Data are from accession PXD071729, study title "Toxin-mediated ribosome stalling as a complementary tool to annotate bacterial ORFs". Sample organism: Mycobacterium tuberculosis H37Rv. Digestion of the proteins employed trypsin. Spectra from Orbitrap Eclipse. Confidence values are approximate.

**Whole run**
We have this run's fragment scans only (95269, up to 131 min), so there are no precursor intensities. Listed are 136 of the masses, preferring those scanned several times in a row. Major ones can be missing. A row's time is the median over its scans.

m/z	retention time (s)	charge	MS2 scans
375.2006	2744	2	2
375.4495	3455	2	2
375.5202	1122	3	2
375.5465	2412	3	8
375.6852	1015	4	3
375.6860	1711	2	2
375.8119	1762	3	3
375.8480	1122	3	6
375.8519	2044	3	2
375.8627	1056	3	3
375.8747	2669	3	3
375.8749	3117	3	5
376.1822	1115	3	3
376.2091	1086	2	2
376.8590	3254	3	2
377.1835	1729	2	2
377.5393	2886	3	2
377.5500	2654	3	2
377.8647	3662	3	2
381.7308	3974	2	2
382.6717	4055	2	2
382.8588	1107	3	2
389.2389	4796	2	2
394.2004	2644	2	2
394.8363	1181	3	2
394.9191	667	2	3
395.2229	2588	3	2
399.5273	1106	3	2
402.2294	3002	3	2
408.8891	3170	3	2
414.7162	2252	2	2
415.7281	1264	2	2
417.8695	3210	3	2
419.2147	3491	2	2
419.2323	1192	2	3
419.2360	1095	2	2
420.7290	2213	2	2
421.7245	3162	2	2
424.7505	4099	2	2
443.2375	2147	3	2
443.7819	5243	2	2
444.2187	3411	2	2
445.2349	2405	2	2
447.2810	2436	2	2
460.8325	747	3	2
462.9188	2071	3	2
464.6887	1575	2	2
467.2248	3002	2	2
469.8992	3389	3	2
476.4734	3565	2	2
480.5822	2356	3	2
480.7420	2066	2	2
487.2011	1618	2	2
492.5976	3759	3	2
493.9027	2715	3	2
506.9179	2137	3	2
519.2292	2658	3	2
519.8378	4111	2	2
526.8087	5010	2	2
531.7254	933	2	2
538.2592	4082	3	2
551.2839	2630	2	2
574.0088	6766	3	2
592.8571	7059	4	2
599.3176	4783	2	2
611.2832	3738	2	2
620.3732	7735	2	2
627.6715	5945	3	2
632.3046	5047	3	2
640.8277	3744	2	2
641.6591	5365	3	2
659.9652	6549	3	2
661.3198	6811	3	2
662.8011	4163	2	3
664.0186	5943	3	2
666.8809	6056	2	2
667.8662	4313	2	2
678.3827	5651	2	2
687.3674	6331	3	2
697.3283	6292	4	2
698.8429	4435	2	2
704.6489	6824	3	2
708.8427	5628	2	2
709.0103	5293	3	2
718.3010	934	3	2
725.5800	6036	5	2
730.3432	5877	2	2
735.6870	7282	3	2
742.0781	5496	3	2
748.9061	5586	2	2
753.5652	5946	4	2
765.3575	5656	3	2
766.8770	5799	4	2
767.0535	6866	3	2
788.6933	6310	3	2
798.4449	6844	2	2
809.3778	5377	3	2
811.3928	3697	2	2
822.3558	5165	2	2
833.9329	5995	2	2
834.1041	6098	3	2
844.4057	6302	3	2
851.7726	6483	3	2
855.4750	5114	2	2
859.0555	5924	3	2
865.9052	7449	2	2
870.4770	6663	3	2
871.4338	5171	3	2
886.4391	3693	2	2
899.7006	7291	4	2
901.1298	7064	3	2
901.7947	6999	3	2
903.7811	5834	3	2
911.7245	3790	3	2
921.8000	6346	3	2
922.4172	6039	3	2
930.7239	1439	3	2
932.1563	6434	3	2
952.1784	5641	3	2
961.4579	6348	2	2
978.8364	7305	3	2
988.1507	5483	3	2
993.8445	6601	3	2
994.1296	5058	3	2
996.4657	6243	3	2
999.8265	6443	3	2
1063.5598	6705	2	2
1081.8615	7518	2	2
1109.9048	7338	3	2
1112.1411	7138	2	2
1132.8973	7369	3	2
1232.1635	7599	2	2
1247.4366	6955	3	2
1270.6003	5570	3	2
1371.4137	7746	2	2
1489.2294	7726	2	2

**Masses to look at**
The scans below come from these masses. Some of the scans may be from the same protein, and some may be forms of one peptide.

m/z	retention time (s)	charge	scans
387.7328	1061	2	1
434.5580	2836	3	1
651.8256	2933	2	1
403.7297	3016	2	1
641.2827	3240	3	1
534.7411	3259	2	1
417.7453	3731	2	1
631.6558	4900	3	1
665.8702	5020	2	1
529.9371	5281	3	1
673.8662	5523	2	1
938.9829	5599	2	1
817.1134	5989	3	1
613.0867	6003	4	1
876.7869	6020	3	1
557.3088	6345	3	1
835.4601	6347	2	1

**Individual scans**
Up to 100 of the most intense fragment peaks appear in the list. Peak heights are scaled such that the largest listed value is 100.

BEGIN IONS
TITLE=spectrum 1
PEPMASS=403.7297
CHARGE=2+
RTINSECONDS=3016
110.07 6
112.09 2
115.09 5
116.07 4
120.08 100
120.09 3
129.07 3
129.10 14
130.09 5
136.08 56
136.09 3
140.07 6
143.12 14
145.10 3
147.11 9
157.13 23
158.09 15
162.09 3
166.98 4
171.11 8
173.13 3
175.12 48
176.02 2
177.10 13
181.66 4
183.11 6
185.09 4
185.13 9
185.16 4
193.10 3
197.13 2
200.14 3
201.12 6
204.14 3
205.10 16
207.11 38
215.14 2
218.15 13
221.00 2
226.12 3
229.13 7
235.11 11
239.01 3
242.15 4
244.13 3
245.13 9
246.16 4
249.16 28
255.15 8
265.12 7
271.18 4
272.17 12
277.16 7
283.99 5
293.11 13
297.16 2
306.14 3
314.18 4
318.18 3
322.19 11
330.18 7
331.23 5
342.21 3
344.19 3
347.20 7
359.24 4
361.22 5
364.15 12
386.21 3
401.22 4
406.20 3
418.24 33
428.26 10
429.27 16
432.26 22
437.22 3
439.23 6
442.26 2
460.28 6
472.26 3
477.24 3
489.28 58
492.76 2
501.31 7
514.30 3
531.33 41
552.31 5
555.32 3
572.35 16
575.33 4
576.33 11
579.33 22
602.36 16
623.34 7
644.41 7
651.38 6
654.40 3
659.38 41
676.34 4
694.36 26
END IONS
Interpreted peaks: 175.12 = y1 | 246.16 = y2 | 347.20 = y3 | 418.24 = y4 | 489.28 = y5 | 602.36 = y6 | 659.38 = y7 | 205.10 = b2 | 318.18 = b3 | 158.09 = y1-NH3 | 229.13 = y2-NH3 | 330.18 = y3-NH3 | 401.22 = y4-NH3 | 177.10 = a2 | 226.12 = internal AAT-H2O | 242.15 = internal GLA | 244.13 = internal AAT | 112.09 = Imm-R-NH3 | 120.08 = Imm-F
Likeliest peptide: FGLAATAR - very strong
Protein: Probable cysteine desulfurase (csd, P9WQ69)

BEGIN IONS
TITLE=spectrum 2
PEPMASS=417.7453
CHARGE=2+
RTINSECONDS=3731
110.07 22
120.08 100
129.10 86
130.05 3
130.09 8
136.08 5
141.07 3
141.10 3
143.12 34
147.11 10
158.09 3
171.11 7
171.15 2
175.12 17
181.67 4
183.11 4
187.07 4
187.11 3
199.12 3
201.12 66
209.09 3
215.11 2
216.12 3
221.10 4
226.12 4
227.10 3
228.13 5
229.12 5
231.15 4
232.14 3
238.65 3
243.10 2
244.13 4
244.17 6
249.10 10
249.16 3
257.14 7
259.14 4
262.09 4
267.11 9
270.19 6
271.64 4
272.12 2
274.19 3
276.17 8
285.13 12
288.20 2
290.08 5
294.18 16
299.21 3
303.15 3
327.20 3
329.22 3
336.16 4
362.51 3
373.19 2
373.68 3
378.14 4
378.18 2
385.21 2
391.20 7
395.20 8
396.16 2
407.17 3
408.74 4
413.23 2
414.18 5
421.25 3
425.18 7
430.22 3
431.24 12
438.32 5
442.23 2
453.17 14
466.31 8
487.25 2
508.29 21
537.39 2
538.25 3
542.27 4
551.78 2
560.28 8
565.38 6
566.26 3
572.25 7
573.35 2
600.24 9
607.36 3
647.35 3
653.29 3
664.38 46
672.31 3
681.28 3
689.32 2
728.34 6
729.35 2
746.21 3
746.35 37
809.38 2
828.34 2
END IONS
Interpreted peaks: 175.12 = y1 | 232.14 = y2 | 395.20 = y3 | 508.29 = y4 | 664.38 = y6 | 171.11 = b2 | 228.13 = b3 | 327.20 = b4 | 158.09 = y1-NH3 | 215.11 = y2-NH3 | 647.35 = y6-NH3 | 143.12 = a2 | 299.21 = a4 | 408.74 = p-H2O^2+ | 136.08 = Imm-Y
Likeliest peptide: GIGVLYGR - very strong
Protein: Probable cysteine desulfurase (csd, P9WQ69)

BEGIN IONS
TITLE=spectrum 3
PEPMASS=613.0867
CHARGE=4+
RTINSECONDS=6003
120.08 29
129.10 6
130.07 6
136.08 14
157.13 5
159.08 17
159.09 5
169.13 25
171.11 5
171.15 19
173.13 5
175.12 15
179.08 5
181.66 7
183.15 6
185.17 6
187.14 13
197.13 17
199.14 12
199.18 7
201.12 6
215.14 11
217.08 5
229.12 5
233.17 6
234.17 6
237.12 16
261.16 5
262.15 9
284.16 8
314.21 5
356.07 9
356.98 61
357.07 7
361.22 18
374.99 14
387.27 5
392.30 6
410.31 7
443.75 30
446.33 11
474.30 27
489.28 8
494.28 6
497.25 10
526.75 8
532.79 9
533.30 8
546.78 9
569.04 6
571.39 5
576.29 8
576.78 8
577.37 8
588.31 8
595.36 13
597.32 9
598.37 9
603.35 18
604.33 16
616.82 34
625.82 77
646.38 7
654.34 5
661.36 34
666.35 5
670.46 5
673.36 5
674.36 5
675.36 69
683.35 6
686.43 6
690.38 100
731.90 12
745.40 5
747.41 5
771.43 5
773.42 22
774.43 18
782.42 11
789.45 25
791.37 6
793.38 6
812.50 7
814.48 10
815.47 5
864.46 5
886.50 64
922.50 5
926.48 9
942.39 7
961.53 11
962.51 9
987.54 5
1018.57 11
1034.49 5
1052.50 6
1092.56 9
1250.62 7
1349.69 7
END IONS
Interpreted peaks: 175.12 = y1 | 262.15 = y2 | 361.22 = y3 | 474.30 = y4 | 603.35 = y5 | 690.38 = y6 | 789.45 = y7 | 886.50 = y8 | 443.75 = y8^2+ | 987.54 = y9 | 494.28 = y9^2+ | 199.14 = b2 | 497.25 = b9^2+ | 1092.56 = b10 | 546.78 = b10^2+ | 597.32 = b11^2+ | 1250.62 = b12 | 625.82 = b12^2+ | 1349.69 = b13 | 675.36 = b13^2+ | 731.90 = b14^2+ | 782.42 = b15^2+ | 673.36 = y6-NH3 | 771.43 = y7-H2O | 588.31 = b11-H2O^2+ | 616.82 = b12-H2O^2+ | 666.35 = b13-H2O^2+ | 773.42 = b15-H2O^2+ | 171.15 = a2 | 169.13 = internal PV-CO | 171.11 = internal VA | 173.13 = internal VT-CO | 187.14 = internal LT-CO | 197.13 = internal PV | 201.12 = internal VT | 215.14 = internal LT | 217.08 = internal SE | 284.16 = internal PVS | 314.21 = internal VLT | 120.08 = Imm-F
Likeliest peptide: VVAFTHHSNVTGVLTPVSELVSR - very strong
Protein: Probable cysteine desulfurase (csd, P9WQ69)

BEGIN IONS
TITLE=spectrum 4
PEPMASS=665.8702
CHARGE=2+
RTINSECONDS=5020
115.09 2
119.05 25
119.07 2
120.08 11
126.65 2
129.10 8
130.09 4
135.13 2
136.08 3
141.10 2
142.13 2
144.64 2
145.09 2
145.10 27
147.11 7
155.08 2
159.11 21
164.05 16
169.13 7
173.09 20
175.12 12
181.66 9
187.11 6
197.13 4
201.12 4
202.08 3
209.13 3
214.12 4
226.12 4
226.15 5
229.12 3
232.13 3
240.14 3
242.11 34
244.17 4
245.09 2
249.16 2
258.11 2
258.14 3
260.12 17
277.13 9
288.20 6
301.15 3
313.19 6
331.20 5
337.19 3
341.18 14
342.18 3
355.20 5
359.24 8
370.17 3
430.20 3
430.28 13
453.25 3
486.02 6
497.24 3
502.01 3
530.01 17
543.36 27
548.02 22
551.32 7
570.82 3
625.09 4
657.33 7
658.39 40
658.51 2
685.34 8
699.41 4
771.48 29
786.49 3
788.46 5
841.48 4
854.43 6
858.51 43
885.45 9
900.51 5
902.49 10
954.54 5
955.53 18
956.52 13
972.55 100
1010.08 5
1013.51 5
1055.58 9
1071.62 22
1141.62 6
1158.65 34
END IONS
Interpreted peaks: 175.12 = y1 | 288.20 = y2 | 359.24 = y3 | 430.28 = y4 | 543.36 = y5 | 658.39 = y6 | 771.48 = y7 | 858.51 = y8 | 972.55 = y9 | 1071.62 = y10 | 1158.65 = y11 | 173.09 = b2 | 260.12 = b3 | 841.48 = y8-NH3 | 954.54 = y9-H2O | 955.53 = y9-NH3 | 1141.62 = y11-NH3 | 570.82 = y11-H2O^2+ | 155.08 = b2-H2O | 242.11 = b3-H2O | 341.18 = b4-H2O | 145.10 = a2 | 232.13 = a3 | 159.11 = internal SV-CO | 187.11 = internal SV | 201.12 = internal SL | 202.08 = internal NS | 214.12 = internal VN | 229.12 = internal LD | 240.14 = internal ASV-H2O | 258.14 = internal ASV | 430.20 = internal NSLD
Likeliest peptide: TASVNSLDLAAIR - very strong
Protein: Probable cysteine desulfurase (csd, P9WQ69)

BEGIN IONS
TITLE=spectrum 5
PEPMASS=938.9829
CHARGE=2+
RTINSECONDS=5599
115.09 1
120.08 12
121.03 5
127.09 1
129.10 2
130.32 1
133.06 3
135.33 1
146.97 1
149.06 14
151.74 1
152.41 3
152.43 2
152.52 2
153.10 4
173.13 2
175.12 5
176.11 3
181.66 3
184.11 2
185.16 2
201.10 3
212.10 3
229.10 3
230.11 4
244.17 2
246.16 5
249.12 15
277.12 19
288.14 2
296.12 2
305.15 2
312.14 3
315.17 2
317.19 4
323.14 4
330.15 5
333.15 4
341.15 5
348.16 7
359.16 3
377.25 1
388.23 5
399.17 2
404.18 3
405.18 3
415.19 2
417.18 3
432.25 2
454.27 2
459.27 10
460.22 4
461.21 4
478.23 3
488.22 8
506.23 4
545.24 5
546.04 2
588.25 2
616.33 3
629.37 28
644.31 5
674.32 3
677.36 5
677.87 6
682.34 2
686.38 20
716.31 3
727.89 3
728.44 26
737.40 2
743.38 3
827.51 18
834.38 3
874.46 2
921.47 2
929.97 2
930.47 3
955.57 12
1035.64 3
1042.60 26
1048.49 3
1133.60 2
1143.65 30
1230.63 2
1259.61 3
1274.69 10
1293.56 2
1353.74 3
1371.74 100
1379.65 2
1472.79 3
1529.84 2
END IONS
Interpreted peaks: 175.12 = y1 | 246.16 = y2 | 317.19 = y3 | 388.23 = y4 | 459.27 = y5 | 629.37 = y7 | 728.44 = y8 | 827.51 = y9 | 955.57 = y10 | 1042.60 = y11 | 1143.65 = y12 | 1274.69 = y13 | 1371.74 = y14 | 686.38 = y14^2+ | 1472.79 = y15 | 277.12 = b2 | 348.16 = b3 | 405.18 = b4 | 506.23 = b5 | 1353.74 = y14-H2O | 727.89 = y15-H2O^2+ | 330.15 = b3-H2O | 488.22 = b5-H2O | 716.31 = b7-H2O | 249.12 = a2 | 478.23 = a5 | 929.97 = p-H2O^2+ | 930.47 = p-NH3^2+ | 201.10 = internal PM-CO | 212.10 = internal AGT-H2O | 229.10 = internal PM | 230.11 = internal AGT | 315.17 = internal SQV | 417.18 = internal PMTS | 545.24 = internal PMTSQ | 644.31 = internal PMTSQV | 120.08 = Imm-F
Likeliest peptide: FEAGTPMTSQVVGLAAAAR - very strong
Protein: Probable cysteine desulfurase (csd, P9WQ69)

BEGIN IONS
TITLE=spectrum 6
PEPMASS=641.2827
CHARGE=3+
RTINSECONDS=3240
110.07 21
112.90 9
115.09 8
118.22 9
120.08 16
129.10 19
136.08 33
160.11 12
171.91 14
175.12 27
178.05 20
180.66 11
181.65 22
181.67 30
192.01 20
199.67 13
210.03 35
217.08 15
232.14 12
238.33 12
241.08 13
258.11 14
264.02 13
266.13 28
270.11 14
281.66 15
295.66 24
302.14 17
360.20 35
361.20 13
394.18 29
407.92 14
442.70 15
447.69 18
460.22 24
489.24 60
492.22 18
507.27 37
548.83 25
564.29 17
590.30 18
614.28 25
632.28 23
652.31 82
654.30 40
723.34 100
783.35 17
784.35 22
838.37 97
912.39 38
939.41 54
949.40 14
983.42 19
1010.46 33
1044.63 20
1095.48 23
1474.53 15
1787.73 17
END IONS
Interpreted peaks: 175.12 = y1 | 232.14 = y2 | 360.20 = y3 | 489.24 = y4 | 652.31 = y5 | 723.34 = y6 | 838.37 = y7 | 939.41 = y8 | 1010.46 = y9 | 266.13 = b3 | 394.18 = b4 | 507.27 = b5 | 654.30 = b6 | 783.35 = b7 | 912.39 = b8 | 983.42 = b9 | 492.22 = b9^2+ | 447.69 = b8-H2O^2+ | 217.08 = internal TD | 258.11 = internal EQ | 302.14 = internal EAT | 110.07 = Imm-H | 136.08 = Imm-Y
Likeliest peptide: GAHQLM[Oxidation]EEATDAYEQGR - very strong
Protein: Probable cysteine desulfurase (csd, P9WQ69)

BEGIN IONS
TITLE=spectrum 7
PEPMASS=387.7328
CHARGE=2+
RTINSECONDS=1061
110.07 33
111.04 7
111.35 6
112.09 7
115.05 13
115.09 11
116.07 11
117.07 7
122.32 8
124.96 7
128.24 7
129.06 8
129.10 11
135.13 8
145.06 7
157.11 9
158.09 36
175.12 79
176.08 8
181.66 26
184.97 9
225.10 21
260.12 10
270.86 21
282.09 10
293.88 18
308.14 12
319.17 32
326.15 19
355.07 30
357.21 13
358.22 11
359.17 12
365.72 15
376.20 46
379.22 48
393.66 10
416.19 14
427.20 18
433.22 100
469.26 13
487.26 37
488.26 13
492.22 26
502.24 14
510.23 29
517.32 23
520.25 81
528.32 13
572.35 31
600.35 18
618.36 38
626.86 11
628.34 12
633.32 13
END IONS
Interpreted peaks: 175.12 = y1 | 517.32 = y5 | 618.36 = y6 | 487.26 = b5 | 600.35 = b6 | 157.11 = y1-H2O | 158.09 = y1-NH3 | 469.26 = b5-H2O | 572.35 = a6 | 379.22 = p-NH3^2+ | 112.09 = Imm-R-NH3
Likeliest peptide: RTGATLR - weak
Protein: Probable cysteine desulfurase (csd, P9WQ69), if the peptide is right

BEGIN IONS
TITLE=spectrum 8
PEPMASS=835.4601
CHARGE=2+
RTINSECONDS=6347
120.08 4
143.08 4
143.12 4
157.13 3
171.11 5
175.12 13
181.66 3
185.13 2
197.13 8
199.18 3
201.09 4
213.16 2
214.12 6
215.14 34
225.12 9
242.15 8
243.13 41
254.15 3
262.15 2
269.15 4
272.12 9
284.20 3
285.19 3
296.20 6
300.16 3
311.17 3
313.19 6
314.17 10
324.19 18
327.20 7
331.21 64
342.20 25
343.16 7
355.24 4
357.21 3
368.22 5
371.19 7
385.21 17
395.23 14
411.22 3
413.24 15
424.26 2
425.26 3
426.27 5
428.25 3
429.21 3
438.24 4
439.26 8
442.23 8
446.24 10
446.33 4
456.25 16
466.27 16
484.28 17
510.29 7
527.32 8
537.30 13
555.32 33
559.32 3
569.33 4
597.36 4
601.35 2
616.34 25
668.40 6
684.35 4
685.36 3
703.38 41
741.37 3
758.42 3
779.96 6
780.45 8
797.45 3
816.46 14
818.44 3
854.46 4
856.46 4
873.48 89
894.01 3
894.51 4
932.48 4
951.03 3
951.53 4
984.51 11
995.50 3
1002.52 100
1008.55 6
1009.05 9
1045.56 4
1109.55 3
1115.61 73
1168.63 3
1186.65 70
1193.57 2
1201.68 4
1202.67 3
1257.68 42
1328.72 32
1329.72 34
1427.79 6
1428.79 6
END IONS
Interpreted peaks: 175.12 = y1 | 331.21 = y3 | 446.24 = y4 | 559.32 = y5 | 616.34 = y6 | 703.38 = y7 | 816.46 = y8 | 873.48 = y9 | 1002.52 = y10 | 1115.61 = y11 | 1186.65 = y12 | 1257.68 = y13 | 1328.72 = y14 | 1427.79 = y15 | 243.13 = b2 | 342.20 = b3 | 413.24 = b4 | 484.28 = b5 | 555.32 = b6 | 668.40 = b7 | 797.45 = b8 | 854.46 = b9 | 429.21 = y4-NH3 | 685.36 = y7-H2O | 856.46 = y9-NH3 | 984.51 = y10-H2O | 1168.63 = y12-H2O | 225.12 = b2-H2O | 324.19 = b3-H2O | 395.23 = b4-H2O | 466.27 = b5-H2O | 537.30 = b6-H2O | 215.14 = a2 | 527.32 = a6 | 143.08 = internal AA | 143.12 = internal VA-CO | 157.13 = internal AI-CO | 171.11 = internal VA | 185.13 = internal AI | 213.16 = internal LV | 214.12 = internal AAA | 242.15 = internal VAA | 272.12 = internal DGV | 284.20 = internal LVA | 300.16 = internal IEG | 313.19 = internal VAAA | 314.17 = internal AIE | 327.20 = internal AAAI | 343.16 = internal GIDG | 355.24 = internal LVAA | 371.19 = internal AIEG | 385.21 = internal AAIE | 1329.72 = y14 13C | 1428.79 = y15 13C
Likeliest peptide: ELVAAAIEGLSGIDGVR - very strong
Protein: Probable cysteine desulfurase (csd, P9WQ69)

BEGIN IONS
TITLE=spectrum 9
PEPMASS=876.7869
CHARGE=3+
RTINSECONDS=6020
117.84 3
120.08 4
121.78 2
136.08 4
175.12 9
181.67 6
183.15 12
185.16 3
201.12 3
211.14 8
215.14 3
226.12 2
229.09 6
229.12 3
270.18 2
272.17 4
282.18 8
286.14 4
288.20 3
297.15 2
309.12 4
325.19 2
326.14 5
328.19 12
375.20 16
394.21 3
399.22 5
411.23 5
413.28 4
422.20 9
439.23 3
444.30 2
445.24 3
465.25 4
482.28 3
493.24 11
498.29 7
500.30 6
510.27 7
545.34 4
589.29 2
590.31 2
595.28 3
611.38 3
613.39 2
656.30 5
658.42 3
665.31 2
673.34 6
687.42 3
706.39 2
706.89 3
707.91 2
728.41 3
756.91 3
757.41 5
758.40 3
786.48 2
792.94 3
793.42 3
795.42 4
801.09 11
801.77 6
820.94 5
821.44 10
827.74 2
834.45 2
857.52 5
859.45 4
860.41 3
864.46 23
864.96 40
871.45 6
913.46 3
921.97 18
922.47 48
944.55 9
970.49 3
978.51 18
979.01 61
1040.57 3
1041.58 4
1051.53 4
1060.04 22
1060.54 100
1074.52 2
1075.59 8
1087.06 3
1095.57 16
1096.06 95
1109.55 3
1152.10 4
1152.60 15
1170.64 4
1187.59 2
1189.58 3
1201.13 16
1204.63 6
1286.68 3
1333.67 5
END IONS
Interpreted peaks: 175.12 = y1 | 375.20 = y3 | 1040.57 = y9 | 706.39 = y12^2+ | 756.91 = y13^2+ | 820.94 = y15^2+ | 864.46 = y16^2+ | 921.97 = y17^2+ | 978.51 = y18^2+ | 1060.04 = y19^2+ | 1095.57 = y20^2+ | 1152.10 = y21^2+ | 229.09 = b3 | 326.14 = b4 | 439.23 = b5 | 510.27 = b6 | 913.46 = y17-NH3^2+ | 1051.53 = y19-NH3^2+ | 1087.06 = y20-NH3^2+ | 309.12 = b4-NH3 | 422.20 = b5-NH3 | 493.24 = b6-NH3 | 656.30 = b7-NH3 | 411.23 = a5 | 282.18 = internal PLA | 325.19 = internal NPL | 328.19 = internal VLD | 399.22 = internal VLDA | 445.24 = internal PLAY | 136.08 = Imm-Y | 706.89 = y12^2+ 13C | 757.41 = y13^2+ 13C | 864.96 = y16^2+ 13C | 1041.58 = y9 13C
Likeliest peptide: GGNPLAYLDSGATSQRPLQVLDAER - very strong
Protein: Probable cysteine desulfurase (csd, P9WQ69)

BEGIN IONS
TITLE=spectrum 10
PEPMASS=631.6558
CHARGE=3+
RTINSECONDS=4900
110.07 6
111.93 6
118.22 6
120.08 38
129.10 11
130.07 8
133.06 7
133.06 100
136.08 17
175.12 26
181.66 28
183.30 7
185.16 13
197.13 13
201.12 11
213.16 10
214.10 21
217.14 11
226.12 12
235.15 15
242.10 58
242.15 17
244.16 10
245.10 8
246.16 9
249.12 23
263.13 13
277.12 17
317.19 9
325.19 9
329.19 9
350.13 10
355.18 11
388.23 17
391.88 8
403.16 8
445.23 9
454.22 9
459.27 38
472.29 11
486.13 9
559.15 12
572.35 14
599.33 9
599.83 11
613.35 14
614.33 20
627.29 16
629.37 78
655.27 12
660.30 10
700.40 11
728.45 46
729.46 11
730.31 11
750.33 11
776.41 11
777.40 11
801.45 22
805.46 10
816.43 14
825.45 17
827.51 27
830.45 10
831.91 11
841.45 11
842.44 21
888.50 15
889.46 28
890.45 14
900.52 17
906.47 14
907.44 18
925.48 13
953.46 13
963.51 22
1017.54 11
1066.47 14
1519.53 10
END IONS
Compared with scan 5, the neutral mass is about 15.99 Da heavier. The peaks in common include scan 5's y1, y2, y3, y4, y5, y7, y8 and y9.
Interpreted peaks: 175.12 = y1 | 246.16 = y2 | 317.19 = y3 | 388.23 = y4 | 459.27 = y5 | 572.35 = y6 | 629.37 = y7 | 728.45 = y8 | 827.51 = y9 | 277.12 = b2 | 1066.47 = b10 | 249.12 = a2 | 242.15 = internal GLA | 120.08 = Imm-F
Likeliest peptide: FEAGTPM[Oxidation]TSQVVGLAAAAR - very strong
Protein: Probable cysteine desulfurase (csd, P9WQ69)
Apparently also in the isolation window: FSDLTLDPVTR, 2+, precursor 632.33. Ions: 350.13 = b3 | 472.29 = y4 | 700.40 = y6 | 801.45 = y7

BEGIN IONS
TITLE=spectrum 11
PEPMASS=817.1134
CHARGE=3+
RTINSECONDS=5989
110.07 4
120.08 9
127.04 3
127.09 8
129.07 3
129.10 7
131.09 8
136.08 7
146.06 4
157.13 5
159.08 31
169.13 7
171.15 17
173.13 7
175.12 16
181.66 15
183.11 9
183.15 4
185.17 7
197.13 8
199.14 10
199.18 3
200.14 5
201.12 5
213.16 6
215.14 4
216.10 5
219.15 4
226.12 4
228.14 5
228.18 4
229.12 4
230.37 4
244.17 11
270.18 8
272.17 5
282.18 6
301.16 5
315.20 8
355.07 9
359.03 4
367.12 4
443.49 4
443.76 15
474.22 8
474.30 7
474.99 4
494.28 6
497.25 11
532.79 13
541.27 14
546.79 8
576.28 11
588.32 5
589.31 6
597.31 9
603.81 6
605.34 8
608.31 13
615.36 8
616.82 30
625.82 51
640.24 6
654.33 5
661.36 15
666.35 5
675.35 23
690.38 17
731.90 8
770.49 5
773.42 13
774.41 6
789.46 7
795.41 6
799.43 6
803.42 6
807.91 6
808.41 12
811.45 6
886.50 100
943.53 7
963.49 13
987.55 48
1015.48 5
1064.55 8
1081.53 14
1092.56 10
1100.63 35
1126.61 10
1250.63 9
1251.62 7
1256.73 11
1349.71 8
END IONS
The same neutral mass as scan 3, at another charge and at about the same time. The peaks in common include that scan's y1, y4, y6, y7, y8, y8^2+, y9 and y9^2+.
Interpreted peaks: 175.12 = y1 | 474.30 = y4 | 690.38 = y6 | 789.46 = y7 | 886.50 = y8 | 443.76 = y8^2+ | 987.55 = y9 | 494.28 = y9^2+ | 1100.63 = y10 | 1256.73 = y12 | 199.14 = b2 | 270.18 = b3 | 497.25 = b9^2+ | 1092.56 = b10 | 546.79 = b10^2+ | 597.31 = b11^2+ | 1250.63 = b12 | 625.82 = b12^2+ | 1349.71 = b13 | 675.35 = b13^2+ | 731.90 = b14^2+ | 774.41 = b7-H2O | 616.82 = b12-H2O^2+ | 666.35 = b13-H2O^2+ | 773.42 = b15-H2O^2+ | 171.15 = a2 | 811.45 = p-NH3^3+ | 169.13 = internal PV-CO | 173.13 = internal VT-CO | 183.11 = internal VT-H2O | 185.17 = internal VL-CO | 197.13 = internal PV | 201.12 = internal VT | 213.16 = internal VL | 215.14 = internal LT | 110.07 = Imm-H | 120.08 = Imm-F
Likeliest peptide: VVAFTHHSNVTGVLTPVSELVSR - very strong
Protein: Probable cysteine desulfurase (csd, P9WQ69)

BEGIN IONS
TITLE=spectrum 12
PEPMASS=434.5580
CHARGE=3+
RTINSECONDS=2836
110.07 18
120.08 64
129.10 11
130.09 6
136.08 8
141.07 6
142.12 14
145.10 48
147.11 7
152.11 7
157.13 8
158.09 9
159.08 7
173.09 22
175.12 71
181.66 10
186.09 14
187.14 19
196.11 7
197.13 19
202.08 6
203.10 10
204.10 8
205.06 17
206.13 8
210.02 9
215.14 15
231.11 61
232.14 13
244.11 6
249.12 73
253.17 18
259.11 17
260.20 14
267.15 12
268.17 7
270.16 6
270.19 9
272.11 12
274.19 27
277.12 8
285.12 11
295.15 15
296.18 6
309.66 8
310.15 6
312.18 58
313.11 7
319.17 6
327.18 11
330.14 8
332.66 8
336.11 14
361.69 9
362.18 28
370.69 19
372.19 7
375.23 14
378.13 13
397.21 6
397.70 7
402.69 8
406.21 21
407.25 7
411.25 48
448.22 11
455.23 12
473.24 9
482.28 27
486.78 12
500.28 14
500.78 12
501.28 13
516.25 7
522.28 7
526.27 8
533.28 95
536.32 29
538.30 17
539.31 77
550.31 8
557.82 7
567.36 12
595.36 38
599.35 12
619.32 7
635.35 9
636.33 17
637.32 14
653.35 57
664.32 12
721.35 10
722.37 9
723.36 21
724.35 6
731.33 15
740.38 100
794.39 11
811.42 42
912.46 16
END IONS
Interpreted peaks: 175.12 = y1 | 312.18 = y2 | 411.25 = y3 | 206.13 = y3^2+ | 482.28 = y4 | 539.31 = y5 | 270.16 = y5^2+ | 653.35 = y6 | 327.18 = y6^2+ | 740.38 = y7 | 370.69 = y7^2+ | 811.42 = y8 | 406.21 = y8^2+ | 912.46 = y9 | 277.12 = b2 | 158.09 = y1-NH3 | 295.15 = y2-NH3 | 522.28 = y5-NH3 | 636.33 = y6-NH3 | 722.37 = y7-H2O | 723.36 = y7-NH3 | 361.69 = y7-H2O^2+ | 362.18 = y7-NH3^2+ | 794.39 = y8-NH3 | 397.21 = y8-H2O^2+ | 397.70 = y8-NH3^2+ | 448.22 = y9-NH3^2+ | 259.11 = b2-H2O | 372.19 = b3-H2O | 473.24 = b4-H2O | 249.12 = a2 | 141.07 = internal AS-H2O | 145.10 = internal TA-CO | 159.08 = internal AS | 173.09 = internal TA | 187.14 = internal LT-CO | 197.13 = internal LT-H2O | 202.08 = internal SN | 215.14 = internal LT | 330.14 = internal ASNG | 110.07 = Imm-H | 120.08 = Imm-F
Likeliest peptide: EFLTASNGAVHR - very strong
Protein: Probable cysteine desulfurase (csd, P9WQ69)
Apparently also in the isolation window: M[Oxidation]GMPFNR, 2+, precursor 434.69. Ions: 205.06 = b2 | 336.11 = b3 | 533.28 = y4 | 664.32 = y5 | 721.35 = y6

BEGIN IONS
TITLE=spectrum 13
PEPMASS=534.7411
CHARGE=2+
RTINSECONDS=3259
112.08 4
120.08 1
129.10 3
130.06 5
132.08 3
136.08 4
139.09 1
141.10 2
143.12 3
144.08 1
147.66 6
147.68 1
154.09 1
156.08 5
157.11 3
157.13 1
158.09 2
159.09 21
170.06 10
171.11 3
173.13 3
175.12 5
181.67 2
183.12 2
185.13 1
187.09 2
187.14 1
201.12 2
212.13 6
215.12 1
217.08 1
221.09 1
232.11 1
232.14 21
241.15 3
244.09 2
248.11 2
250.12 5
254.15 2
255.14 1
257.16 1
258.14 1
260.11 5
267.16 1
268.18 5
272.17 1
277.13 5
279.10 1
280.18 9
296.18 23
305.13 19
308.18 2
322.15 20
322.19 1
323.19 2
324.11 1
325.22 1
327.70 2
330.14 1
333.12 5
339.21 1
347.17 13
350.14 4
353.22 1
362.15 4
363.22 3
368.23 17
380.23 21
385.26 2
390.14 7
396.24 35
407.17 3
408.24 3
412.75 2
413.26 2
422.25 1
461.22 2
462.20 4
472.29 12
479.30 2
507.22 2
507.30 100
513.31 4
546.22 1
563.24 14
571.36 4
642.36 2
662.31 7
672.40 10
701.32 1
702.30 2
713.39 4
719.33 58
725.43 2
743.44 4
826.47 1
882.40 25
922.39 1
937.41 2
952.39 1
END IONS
Interpreted peaks: 175.12 = y1 | 232.14 = y2 | 347.17 = y3 | 462.20 = y4 | 563.24 = y5 | 662.31 = y6 | 719.33 = y7 | 882.40 = y8 | 407.17 = b3 | 157.11 = y1-H2O | 158.09 = y1-NH3 | 215.12 = y2-NH3 | 330.14 = y3-NH3 | 546.22 = y5-NH3 | 701.32 = y7-H2O | 702.30 = y7-NH3 | 322.15 = a2 | 258.14 = internal GVT | 136.08 = Imm-Y | 159.09 = Imm-W
Likeliest peptide: WYGVTDDGR - very strong
Protein: Probable cysteine desulfurase (csd, P9WQ69)

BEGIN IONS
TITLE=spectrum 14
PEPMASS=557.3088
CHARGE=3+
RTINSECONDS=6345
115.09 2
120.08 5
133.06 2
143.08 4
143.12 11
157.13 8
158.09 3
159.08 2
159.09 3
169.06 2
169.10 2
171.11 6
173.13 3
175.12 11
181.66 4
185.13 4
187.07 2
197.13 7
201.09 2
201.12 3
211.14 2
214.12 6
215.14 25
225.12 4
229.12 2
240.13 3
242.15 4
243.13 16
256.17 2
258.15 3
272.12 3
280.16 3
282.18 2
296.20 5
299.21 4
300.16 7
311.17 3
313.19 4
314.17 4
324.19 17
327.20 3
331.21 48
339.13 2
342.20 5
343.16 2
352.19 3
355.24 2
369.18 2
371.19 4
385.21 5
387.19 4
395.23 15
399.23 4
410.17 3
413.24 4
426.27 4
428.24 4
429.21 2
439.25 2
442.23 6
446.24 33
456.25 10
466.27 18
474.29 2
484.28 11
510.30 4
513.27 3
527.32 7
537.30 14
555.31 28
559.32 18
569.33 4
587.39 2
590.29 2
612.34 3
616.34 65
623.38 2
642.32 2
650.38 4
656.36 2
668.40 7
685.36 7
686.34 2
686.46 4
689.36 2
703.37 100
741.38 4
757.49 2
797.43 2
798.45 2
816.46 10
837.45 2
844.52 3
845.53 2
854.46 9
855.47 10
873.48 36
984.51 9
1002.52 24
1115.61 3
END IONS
Same neutral mass as scan 8, at another charge and at about the same time. Shared peaks include that scan's y4, y5, y6, y7, y8, y9, y10 and y11.
Interpreted peaks: 175.12 = y1 | 331.21 = y3 | 446.24 = y4 | 559.32 = y5 | 280.16 = y5^2+ | 616.34 = y6 | 703.37 = y7 | 352.19 = y7^2+ | 816.46 = y8 | 873.48 = y9 | 1002.52 = y10 | 1115.61 = y11 | 243.13 = b2 | 342.20 = b3 | 413.24 = b4 | 484.28 = b5 | 555.31 = b6 | 668.40 = b7 | 854.46 = b9 | 158.09 = y1-NH3 | 429.21 = y4-NH3 | 685.36 = y7-H2O | 686.34 = y7-NH3 | 798.45 = y8-H2O | 855.47 = y9-H2O | 428.24 = y9-H2O^2+ | 984.51 = y10-H2O | 225.12 = b2-H2O | 324.19 = b3-H2O | 395.23 = b4-H2O | 466.27 = b5-H2O | 537.30 = b6-H2O | 650.38 = b7-H2O | 215.14 = a2 | 527.32 = a6 | 115.09 = internal AA-CO | 143.08 = internal AA | 143.12 = internal VA-CO | 157.13 = internal AI-CO | 159.08 = internal EG-CO | 169.06 = internal EG-H2O | 171.11 = internal VA | 173.13 = internal LS-CO | 185.13 = internal AI | 187.07 = internal EG | 201.12 = internal LS | 214.12 = internal AAA | 229.12 = internal ID | 240.13 = internal GLS-H2O | 242.15 = internal VAA | 256.17 = internal AAI | 258.15 = internal GLS | 272.12 = internal DGV | 300.16 = internal IEG | 313.19 = internal VAAA | 314.17 = internal AIE | 327.20 = internal AAAI | 343.16 = internal GIDG | 355.24 = internal LVAA | 371.19 = internal AIEG | 385.21 = internal AAIE | 387.19 = internal EGLS
Likeliest peptide: ELVAAAIEGLSGIDGVR - very strong
Protein: Probable cysteine desulfurase (csd, P9WQ69)

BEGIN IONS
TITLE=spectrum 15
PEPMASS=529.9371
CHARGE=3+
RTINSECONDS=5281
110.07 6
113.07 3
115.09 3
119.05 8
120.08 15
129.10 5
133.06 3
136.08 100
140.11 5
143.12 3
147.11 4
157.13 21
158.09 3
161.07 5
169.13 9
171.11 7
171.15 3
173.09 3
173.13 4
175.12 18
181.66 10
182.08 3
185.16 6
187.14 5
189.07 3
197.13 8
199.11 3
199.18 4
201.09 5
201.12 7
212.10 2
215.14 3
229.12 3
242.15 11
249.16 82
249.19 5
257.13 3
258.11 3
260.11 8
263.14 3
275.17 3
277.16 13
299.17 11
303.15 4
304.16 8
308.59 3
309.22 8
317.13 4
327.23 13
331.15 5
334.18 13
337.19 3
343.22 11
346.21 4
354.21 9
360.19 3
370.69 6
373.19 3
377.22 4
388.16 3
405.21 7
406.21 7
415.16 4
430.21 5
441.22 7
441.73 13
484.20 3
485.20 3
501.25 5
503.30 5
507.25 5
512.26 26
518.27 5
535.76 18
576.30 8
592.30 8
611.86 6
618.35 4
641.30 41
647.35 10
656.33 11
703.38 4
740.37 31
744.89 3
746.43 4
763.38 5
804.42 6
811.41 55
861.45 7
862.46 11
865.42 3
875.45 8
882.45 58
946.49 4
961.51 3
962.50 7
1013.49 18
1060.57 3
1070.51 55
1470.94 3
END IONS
Interpreted peaks: 175.12 = y1 | 304.16 = y2 | 441.22 = y3 | 512.26 = y4 | 641.30 = y5 | 740.37 = y6 | 370.69 = y6^2+ | 811.41 = y7 | 406.21 = y7^2+ | 882.45 = y8 | 441.73 = y8^2+ | 1013.49 = y9 | 507.25 = y9^2+ | 1070.51 = y10 | 535.76 = y10^2+ | 592.30 = y11^2+ | 656.33 = y13^2+ | 277.16 = b2 | 334.18 = b3 | 405.21 = b4 | 158.09 = y1-NH3 | 865.42 = y8-NH3 | 249.16 = a2 | 377.22 = a4 | 143.12 = internal LG-CO | 171.11 = internal LG | 173.09 = internal EA-CO | 201.09 = internal EA | 242.15 = internal LGA | 260.11 = internal GMA | 299.17 = internal GAIG | 331.15 = internal GMAA | 373.19 = internal AIGM | 110.07 = Imm-H | 136.08 = Imm-Y
Likeliest peptide: YLGAIGMAAVEAHER - very strong
Protein: Probable cysteine desulfurase (csd, P9WQ69)

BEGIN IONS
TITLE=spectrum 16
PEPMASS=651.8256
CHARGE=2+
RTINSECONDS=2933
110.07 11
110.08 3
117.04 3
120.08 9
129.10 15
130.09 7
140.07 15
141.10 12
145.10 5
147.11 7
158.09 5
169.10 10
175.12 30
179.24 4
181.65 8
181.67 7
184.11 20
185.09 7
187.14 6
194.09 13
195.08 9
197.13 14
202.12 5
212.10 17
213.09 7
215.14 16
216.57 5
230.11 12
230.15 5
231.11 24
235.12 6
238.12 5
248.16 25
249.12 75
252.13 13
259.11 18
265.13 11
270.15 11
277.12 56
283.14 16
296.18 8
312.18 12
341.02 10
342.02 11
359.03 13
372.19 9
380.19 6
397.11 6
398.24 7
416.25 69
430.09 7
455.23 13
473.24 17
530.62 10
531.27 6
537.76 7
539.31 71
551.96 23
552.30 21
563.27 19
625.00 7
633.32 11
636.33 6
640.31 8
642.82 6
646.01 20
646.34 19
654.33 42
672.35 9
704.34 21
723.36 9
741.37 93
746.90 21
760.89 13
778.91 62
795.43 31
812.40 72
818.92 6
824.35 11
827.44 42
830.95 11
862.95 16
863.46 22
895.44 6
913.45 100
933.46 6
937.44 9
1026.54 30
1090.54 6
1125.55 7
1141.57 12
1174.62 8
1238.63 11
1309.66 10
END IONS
Compared with scan 12, the neutral mass is about 0.98 Da heavier. Shared peaks include scan 12's b2, y1, y2 and y5. Moved by the same mass: that scan's y6 to 654.33, y7 to 741.37, y8 to 812.40, y9 to 913.45.
Interpreted peaks: 175.12 = y1 | 312.18 = y2 | 539.31 = y5 | 654.33 = y6 | 741.37 = y7 | 812.40 = y8 | 913.45 = y9 | 1026.54 = y10 | 277.12 = b2 | 158.09 = y1-NH3 | 723.36 = y7-H2O | 895.44 = y9-H2O | 259.11 = b2-H2O | 372.19 = b3-H2O | 473.24 = b4-H2O | 249.12 = a2 | 642.82 = p-H2O^2+ | 187.14 = internal LT-CO | 197.13 = internal LT-H2O | 215.14 = internal LT | 110.07 = Imm-H | 120.08 = Imm-F
Likeliest peptide: EFLTASN[Deamidated]GAVHR - very strong
Protein: Probable cysteine desulfurase (csd, P9WQ69)

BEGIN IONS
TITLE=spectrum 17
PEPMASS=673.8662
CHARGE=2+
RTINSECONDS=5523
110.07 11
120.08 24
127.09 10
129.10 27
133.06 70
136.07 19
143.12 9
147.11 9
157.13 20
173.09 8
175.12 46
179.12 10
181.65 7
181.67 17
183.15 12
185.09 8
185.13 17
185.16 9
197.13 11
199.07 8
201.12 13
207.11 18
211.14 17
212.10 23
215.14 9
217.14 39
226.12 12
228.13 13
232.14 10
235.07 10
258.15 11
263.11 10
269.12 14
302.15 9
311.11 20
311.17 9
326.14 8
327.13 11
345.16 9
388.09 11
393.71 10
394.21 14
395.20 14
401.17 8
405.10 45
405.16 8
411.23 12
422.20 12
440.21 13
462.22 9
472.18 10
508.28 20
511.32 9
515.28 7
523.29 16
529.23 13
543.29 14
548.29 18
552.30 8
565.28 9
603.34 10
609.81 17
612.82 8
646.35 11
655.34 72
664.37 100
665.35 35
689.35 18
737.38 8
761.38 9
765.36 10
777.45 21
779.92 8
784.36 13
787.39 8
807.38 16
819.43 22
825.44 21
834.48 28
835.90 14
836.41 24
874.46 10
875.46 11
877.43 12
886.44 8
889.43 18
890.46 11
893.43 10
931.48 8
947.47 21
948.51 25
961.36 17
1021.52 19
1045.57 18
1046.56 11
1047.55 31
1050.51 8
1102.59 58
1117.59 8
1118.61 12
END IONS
Against scan 2, the neutral mass is about 512.24 Da heavier. Recurring here: scan 2's y1, y2, y3, y4 and y6.
Interpreted peaks: 175.12 = y1 | 232.14 = y2 | 395.20 = y3 | 508.28 = y4 | 664.37 = y6 | 777.45 = y7 | 834.48 = y8 | 948.51 = y9 | 1045.57 = y10 | 523.29 = y10^2+ | 1102.59 = y11 | 302.15 = b3 | 931.48 = y9-NH3 | 543.29 = y11-NH3^2+ | 217.14 = a2 | 665.35 = p-NH3^2+ | 269.12 = internal GPN | 136.07 = Imm-Y
Likeliest peptide: MLGPNGIGVLYGR - very strong
Protein: Probable cysteine desulfurase (csd, P9WQ69)

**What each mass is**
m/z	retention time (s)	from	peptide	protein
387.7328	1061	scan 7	RTGATLR (uncertain)	csd, if the peptide is right
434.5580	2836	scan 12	EFLTASNGAVHR	csd
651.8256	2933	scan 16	EFLTASN[Deamidated]GAVHR	csd
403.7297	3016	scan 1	FGLAATAR	csd
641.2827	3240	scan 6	GAHQLM[Oxidation]EEATDAYEQGR	csd
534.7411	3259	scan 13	WYGVTDDGR	csd
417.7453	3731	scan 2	GIGVLYGR	csd
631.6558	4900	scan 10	FEAGTPM[Oxidation]TSQVVGLAAAAR	csd
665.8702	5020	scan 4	TASVNSLDLAAIR	csd
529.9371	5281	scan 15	YLGAIGMAAVEAHER	csd
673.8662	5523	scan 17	MLGPNGIGVLYGR	csd
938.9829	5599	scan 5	FEAGTPMTSQVVGLAAAAR	csd
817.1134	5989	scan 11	VVAFTHHSNVTGVLTPVSELVSR	csd
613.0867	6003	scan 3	VVAFTHHSNVTGVLTPVSELVSR	csd
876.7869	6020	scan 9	GGNPLAYLDSGATSQRPLQVLDAER	csd
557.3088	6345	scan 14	ELVAAAIEGLSGIDGVR	csd
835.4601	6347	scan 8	ELVAAAIEGLSGIDGVR	csd

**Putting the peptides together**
- Scans 1, 2, 3, 4, 5, 6, 8, 9, 10, 11, 12, 13, 14, 15, 16 and 17: 12 peptides of Probable cysteine desulfurase (csd, P9WQ69). These scans cover residues 2-14, 26-79, 152-160, 174-196, 234-246, 280-330 and 381-388 of its 417 residues. Scan 7 may belong here too.